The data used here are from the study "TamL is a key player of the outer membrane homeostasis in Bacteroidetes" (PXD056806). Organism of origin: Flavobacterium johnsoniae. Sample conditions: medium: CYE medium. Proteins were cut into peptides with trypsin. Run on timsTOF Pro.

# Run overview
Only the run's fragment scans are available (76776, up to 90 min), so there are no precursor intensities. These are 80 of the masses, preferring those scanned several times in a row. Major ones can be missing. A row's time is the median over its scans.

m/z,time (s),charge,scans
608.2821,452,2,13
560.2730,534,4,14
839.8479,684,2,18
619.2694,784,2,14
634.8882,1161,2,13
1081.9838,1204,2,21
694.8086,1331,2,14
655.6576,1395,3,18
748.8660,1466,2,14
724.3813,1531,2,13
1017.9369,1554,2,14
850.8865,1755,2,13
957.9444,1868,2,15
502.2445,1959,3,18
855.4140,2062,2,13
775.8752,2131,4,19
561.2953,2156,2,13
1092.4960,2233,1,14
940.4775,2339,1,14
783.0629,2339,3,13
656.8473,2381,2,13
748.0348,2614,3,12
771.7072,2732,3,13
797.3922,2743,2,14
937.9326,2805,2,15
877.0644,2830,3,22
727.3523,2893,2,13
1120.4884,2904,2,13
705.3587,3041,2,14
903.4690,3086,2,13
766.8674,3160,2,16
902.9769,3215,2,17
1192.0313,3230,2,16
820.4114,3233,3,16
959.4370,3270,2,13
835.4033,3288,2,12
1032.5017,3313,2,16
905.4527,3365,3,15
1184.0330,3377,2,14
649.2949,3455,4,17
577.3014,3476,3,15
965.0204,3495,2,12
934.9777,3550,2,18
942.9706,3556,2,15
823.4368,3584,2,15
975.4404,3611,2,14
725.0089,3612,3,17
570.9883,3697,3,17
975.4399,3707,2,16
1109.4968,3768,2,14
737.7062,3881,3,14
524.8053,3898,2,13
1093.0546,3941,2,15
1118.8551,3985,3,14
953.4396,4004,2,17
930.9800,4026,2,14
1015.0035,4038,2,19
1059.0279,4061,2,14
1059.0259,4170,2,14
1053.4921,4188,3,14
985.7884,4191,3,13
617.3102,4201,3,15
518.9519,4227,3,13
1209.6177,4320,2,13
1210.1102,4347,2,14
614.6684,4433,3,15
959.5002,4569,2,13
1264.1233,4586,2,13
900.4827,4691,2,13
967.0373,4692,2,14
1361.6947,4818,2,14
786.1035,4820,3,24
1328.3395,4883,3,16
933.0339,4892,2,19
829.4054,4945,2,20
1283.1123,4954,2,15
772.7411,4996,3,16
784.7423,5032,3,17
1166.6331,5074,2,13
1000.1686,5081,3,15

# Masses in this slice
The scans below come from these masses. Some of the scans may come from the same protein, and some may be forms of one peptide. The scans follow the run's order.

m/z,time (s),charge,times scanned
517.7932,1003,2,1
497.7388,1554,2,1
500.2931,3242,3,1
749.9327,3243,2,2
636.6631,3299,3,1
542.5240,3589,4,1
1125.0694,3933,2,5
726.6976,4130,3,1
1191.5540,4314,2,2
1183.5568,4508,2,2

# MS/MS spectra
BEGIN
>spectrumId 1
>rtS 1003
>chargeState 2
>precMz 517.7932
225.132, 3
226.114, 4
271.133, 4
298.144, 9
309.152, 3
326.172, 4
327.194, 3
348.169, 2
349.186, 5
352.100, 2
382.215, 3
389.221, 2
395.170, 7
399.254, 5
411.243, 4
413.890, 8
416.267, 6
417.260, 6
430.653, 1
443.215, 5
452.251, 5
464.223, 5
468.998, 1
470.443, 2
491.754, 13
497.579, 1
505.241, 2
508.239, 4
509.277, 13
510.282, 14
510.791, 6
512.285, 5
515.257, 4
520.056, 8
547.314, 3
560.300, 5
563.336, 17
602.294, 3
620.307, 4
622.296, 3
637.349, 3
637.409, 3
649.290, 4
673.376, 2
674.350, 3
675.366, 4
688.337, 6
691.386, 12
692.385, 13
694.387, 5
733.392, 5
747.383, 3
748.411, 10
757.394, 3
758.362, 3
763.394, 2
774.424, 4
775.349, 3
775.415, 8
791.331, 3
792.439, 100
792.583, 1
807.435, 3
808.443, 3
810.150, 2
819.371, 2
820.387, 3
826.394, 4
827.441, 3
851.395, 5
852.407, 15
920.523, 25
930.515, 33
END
Call: NKTQFQIR - 0.99
Explained peaks: b2-H2O (225.132), b2-NH3 (226.114), int. FQI (389.221), y3 (416.267), y7-NH3^2 (452.251), int. TQFQ (505.241), prec-NH3^2 (509.277), y4 (563.336), b5-NH3 (602.294), y5-NH3 (674.350), y5 (691.386), b6 (747.383), y6-H2O (774.424), y6-NH3 (775.415), y6 (792.439), y7 (920.523)

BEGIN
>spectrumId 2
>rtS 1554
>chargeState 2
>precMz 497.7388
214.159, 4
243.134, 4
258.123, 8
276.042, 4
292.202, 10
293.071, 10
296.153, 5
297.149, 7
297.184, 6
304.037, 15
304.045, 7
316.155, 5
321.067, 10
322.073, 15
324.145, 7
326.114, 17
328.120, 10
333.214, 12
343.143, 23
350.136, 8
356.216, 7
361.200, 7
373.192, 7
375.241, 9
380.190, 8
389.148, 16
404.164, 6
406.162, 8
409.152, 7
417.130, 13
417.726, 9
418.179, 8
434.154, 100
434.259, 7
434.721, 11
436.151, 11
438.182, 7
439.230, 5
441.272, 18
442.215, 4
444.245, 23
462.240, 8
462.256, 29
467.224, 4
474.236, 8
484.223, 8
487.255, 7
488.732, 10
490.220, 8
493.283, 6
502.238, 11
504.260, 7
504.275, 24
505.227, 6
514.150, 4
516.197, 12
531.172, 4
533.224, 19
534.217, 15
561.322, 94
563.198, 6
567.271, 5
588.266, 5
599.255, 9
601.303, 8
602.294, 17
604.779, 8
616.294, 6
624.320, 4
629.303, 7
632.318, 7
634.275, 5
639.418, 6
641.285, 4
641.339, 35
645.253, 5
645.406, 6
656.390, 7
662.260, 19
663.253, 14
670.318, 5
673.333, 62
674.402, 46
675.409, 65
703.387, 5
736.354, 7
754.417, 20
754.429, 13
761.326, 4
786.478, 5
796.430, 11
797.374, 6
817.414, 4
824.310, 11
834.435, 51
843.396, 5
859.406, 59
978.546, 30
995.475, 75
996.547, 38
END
Call: C[Carbamidomethyl]C[Carbamidomethyl]LVEVSK - 0.99
Explained peaks: a2 (293.071), b2 (321.067), y3 (333.214), int. C[Carbamidomethyl]LV (373.192), a3 (406.162), y7^2 (417.726), b3 (434.154), int. LVEV (441.272), y4-H2O (444.245), y4 (462.256), prec-H2O^2 (488.732), a4 (505.227), b4 (533.224), y5 (561.322), y6-H2O (656.390), b5 (662.260), y6 (674.402), b6 (761.326), y7-NH3 (817.414), y7 (834.435)

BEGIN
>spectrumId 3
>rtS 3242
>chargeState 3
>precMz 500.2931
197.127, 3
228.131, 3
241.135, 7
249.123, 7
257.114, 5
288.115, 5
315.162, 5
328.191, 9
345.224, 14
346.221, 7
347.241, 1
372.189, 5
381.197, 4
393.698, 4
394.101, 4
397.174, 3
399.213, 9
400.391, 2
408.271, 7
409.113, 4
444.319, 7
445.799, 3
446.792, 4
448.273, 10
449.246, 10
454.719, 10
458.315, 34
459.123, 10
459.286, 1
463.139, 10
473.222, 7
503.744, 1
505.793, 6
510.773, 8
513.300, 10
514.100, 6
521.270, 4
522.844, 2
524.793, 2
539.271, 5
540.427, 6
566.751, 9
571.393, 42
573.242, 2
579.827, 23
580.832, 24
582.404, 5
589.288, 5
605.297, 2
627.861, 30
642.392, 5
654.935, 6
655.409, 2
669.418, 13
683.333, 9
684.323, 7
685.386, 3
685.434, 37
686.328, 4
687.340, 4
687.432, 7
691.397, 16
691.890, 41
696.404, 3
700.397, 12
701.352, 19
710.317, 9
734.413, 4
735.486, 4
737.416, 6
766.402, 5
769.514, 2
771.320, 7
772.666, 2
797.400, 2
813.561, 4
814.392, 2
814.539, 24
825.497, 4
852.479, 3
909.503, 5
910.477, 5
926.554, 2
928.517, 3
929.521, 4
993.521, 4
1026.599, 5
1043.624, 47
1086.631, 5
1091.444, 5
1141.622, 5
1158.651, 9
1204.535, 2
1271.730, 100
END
Call: VQIDTEKNILLGR - 0.99
Explained peaks: b2 (228.131), y3 (345.224), int. EKN (372.189), y4 (458.315), y5 (571.393), y10^2 (579.827), y11-NH3^2 (627.861), y6 (685.434), b6 (686.328), y12-H2O^2 (691.397), y12-NH3^2 (691.890), y12^2 (700.397), b7-NH3 (797.400), y9-NH3 (1026.599), y9 (1043.624), y10-NH3 (1141.622), y10 (1158.651), y11 (1271.730)

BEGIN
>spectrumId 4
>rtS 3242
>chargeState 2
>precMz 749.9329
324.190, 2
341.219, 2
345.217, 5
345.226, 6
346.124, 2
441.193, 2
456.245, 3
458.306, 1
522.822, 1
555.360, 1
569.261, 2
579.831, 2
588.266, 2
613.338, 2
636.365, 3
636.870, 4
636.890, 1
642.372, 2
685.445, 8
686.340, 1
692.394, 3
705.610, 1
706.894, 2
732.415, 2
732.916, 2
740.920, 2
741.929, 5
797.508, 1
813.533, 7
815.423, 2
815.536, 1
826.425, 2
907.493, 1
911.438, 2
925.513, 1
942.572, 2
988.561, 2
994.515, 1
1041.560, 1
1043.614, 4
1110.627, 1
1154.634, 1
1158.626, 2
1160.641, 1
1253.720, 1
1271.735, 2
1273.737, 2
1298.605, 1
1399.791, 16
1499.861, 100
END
Same neutral mass as scan 3, at another charge and at about the same time. Shared peaks include scan 3's b6, y3, y4, y6, y9, y10, y10^2 and y11.
Call: VQIDTEKNILLGR - 0.99
Explained peaks: b3-NH3 (324.190), b3 (341.219), y3 (345.226), int. DTE (346.124), b4 (456.245), y4 (458.306), y10^2 (579.831), y11^2 (636.365), y11^2+i (636.870), y6 (685.445), b6 (686.340), prec-H2O^2 (740.920), y7 (813.533), b8-NH3 (911.438), y8 (942.572), b9 (1041.560), y9 (1043.614), b10 (1154.634), y10 (1158.626), y11-H2O (1253.720), y11 (1271.735), y12 (1399.791)

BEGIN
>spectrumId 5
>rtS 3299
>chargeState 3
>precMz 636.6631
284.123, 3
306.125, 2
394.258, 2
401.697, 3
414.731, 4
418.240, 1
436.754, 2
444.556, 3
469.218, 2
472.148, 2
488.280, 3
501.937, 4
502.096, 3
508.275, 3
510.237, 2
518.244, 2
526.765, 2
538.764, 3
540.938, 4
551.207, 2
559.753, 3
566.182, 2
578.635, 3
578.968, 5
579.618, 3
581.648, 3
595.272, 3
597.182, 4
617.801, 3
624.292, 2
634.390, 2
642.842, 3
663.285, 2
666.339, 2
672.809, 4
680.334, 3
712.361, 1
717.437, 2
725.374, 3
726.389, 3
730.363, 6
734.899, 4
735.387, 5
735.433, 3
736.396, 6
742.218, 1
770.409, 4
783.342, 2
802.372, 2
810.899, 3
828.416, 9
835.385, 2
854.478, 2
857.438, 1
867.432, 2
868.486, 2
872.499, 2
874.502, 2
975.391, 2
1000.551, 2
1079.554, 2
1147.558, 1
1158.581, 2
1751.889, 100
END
Call: none found

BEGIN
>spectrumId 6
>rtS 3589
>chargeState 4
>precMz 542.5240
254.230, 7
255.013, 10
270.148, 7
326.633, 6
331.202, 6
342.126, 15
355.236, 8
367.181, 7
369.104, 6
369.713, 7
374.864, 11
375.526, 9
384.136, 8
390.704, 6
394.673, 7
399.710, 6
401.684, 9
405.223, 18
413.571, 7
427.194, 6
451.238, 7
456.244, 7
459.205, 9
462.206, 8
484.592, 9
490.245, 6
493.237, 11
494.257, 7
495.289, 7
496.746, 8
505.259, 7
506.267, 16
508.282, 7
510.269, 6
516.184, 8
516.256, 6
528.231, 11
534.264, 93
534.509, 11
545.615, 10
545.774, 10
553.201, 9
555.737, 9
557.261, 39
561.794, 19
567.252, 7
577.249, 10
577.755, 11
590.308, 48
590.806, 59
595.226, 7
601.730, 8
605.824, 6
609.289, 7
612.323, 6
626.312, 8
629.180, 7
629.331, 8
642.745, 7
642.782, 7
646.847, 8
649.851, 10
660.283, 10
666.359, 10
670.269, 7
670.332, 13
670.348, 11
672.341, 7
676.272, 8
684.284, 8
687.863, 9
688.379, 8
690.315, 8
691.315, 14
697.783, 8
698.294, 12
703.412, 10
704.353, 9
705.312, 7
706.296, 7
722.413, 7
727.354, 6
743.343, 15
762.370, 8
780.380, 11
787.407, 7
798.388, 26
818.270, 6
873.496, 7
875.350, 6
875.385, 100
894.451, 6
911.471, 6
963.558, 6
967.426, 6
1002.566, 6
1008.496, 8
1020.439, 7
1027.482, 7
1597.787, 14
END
Call: RTFEPEDIGPNIQLHMNR - 0.99
Explained peaks: int. PED (342.126), int. IQL (355.236), y9^3 (374.864), y6^2 (399.710), b3 (405.223), y7^2 (456.244), a4 (506.267), b4-H2O (516.256), b4 (534.264), y4 (557.261), y9^2 (561.794), y10^2 (590.308), y10^2+i (590.806), int. PEDIGP (609.289), y11^2 (646.847), y5 (670.348), y12^2 (704.353), b6-NH3 (743.343), b7 (875.385), y7-NH3 (894.451), y7 (911.471), y8-NH3 (1008.496), b9-H2O (1027.482)

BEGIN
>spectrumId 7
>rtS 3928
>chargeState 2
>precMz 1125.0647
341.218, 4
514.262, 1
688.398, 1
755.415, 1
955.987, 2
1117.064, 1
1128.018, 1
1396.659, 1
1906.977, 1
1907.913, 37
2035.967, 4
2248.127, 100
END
Call: unidentified

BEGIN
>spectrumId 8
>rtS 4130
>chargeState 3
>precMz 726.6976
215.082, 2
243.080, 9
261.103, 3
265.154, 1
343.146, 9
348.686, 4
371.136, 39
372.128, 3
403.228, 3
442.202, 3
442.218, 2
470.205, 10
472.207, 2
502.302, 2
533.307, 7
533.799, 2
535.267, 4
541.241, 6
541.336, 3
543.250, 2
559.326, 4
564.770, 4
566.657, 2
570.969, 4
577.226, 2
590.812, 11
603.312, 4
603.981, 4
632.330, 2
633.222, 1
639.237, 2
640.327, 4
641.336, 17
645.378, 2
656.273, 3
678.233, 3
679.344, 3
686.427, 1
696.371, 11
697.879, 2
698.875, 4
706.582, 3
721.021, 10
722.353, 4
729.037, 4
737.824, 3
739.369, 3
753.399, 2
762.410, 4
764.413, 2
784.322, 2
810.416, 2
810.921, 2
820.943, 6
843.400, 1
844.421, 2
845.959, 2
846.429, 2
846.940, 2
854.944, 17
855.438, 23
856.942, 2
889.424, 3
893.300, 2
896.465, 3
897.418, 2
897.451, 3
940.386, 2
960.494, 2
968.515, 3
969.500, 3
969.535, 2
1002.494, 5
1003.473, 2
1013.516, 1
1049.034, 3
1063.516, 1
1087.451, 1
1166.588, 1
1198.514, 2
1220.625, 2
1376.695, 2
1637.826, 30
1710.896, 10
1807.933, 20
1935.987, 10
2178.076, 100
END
Call: C[Pyro-carbamidomethyl]VQVADQLTDNRVHGVLDR - 0.75; or anything else - 0.25
Explained peaks: a2 (215.082), b2 (243.080), a3 (343.146), b3 (371.136), y3 (403.228), b4 (470.205), y4 (502.302), y9^2 (533.307), b5 (541.241), y5 (559.326), y10^2 (590.812), y11-H2O^2 (632.330), b6-NH3 (639.237), y11^2 (641.336), b6 (656.273), y6-NH3 (679.344), y6 (696.371), y12^2 (697.879), prec-NH3^3 (721.021), y13-NH3^2 (753.399), b7 (784.322), y14-H2O^2 (810.416), y14-NH3^2 (810.921), y15-NH3^2 (846.429), y15^2 (854.944), y15^2+i (855.438), b8 (897.418), y17^2 (968.515), b18^2 (1002.494), y14 (1637.826), y16 (1807.933), y17 (1935.987), prec (2178.076)

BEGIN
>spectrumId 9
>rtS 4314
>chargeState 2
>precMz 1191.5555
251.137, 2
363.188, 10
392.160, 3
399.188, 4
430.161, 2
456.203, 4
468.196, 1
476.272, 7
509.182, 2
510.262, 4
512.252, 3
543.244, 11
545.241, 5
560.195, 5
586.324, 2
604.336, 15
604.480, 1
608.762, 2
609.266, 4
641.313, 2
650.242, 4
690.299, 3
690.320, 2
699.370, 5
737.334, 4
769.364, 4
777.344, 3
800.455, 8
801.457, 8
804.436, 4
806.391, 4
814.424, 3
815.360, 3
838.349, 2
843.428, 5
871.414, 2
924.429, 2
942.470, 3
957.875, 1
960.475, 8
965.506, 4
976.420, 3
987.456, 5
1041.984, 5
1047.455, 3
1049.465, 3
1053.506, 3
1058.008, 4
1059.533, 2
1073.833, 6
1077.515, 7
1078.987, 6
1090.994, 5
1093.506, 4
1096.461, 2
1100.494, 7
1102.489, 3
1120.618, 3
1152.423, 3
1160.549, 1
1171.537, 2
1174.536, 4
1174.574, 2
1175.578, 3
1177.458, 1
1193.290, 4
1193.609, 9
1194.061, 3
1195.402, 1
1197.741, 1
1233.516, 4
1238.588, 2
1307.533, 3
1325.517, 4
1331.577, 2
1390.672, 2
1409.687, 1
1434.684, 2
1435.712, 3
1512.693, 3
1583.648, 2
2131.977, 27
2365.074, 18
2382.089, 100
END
Call: AIDNEFSGNM[Oxidation]IDVC[Carbamidomethyl]PVGALTDK - 0.99
Explained peaks: y3 (363.188), y4 (476.272), b5 (543.244), y6-H2O (586.324), y6 (604.336), b6 (690.299), b7 (777.344), y8 (800.455), y9-H2O (942.470), y9 (960.475), y19^2 (1041.984), y10 (1059.533), y20-NH3^2 (1090.994), y11 (1174.574), y13 (1434.684), prec (2382.089)

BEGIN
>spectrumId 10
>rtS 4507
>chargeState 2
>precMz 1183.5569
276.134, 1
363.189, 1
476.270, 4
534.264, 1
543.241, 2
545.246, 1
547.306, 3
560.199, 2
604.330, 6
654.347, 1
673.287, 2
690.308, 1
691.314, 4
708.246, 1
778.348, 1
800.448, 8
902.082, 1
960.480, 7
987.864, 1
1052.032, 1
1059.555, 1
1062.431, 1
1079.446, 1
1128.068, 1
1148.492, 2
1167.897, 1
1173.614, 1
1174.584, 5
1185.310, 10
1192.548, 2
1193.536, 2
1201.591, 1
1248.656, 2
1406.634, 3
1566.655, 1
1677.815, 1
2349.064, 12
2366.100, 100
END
Against scan 9, the neutral mass is about 16.00 Da lighter. Shared peaks include that scan's b6, y3, y4, y6, y8, y9, y10 and y11.
Call: AIDNEFSGNMIDVC[Carbamidomethyl]PVGALTDK - 0.99
Explained peaks: y3 (363.189), y4 (476.270), b5 (543.241), y5 (547.306), y6 (604.330), b6-NH3 (673.287), b6 (690.308), y8 (800.448), y9 (960.480), y10 (1059.555), b10-NH3 (1062.431), b10 (1079.446), y11 (1174.584), b11 (1192.548), b13 (1406.634), b14 (1566.655), prec (2366.100)

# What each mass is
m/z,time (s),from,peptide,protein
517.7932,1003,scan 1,NKTQFQIR,Uncharacterized protein (A0A1M5MLQ4)
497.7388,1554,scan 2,C[Carbamidomethyl]C[Carbamidomethyl]LVEVSK,NADH dehydrogenase subunit G (A0A1M6QB21)
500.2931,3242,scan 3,VQIDTEKNILLGR,NADH dehydrogenase subunit G (A0A1M6QB21)
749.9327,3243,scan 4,VQIDTEKNILLGR,NADH dehydrogenase subunit G (A0A1M6QB21)
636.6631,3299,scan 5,not assigned,-
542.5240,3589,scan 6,RTFEPEDIGPNIQLHMNR,NADH dehydrogenase subunit G (A0A1M6QB21)
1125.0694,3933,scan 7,not assigned,-
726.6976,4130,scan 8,C[Pyro-carbamidomethyl]VQVADQLTDNRVHGVLDR (uncertain),"NADH dehydrogenase subunit G (A0A1M6QB21), if the peptide is right"
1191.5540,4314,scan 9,AIDNEFSGNM[Oxidation]IDVC[Carbamidomethyl]PVGALTDK,NADH dehydrogenase subunit G (A0A1M6QB21)
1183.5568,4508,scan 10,AIDNEFSGNMIDVC[Carbamidomethyl]PVGALTDK,NADH dehydrogenase subunit G (A0A1M6QB21)

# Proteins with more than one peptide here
- Scans 2, 3, 4, 6, 9 and 10: 4 peptides of NADH dehydrogenase subunit G (SAMN05444388_101710, A0A1M6QB21). These scans cover residues 49-56, 139-156, 194-215 and 310-322 of its 342 residues. Scan 8 may belong here too.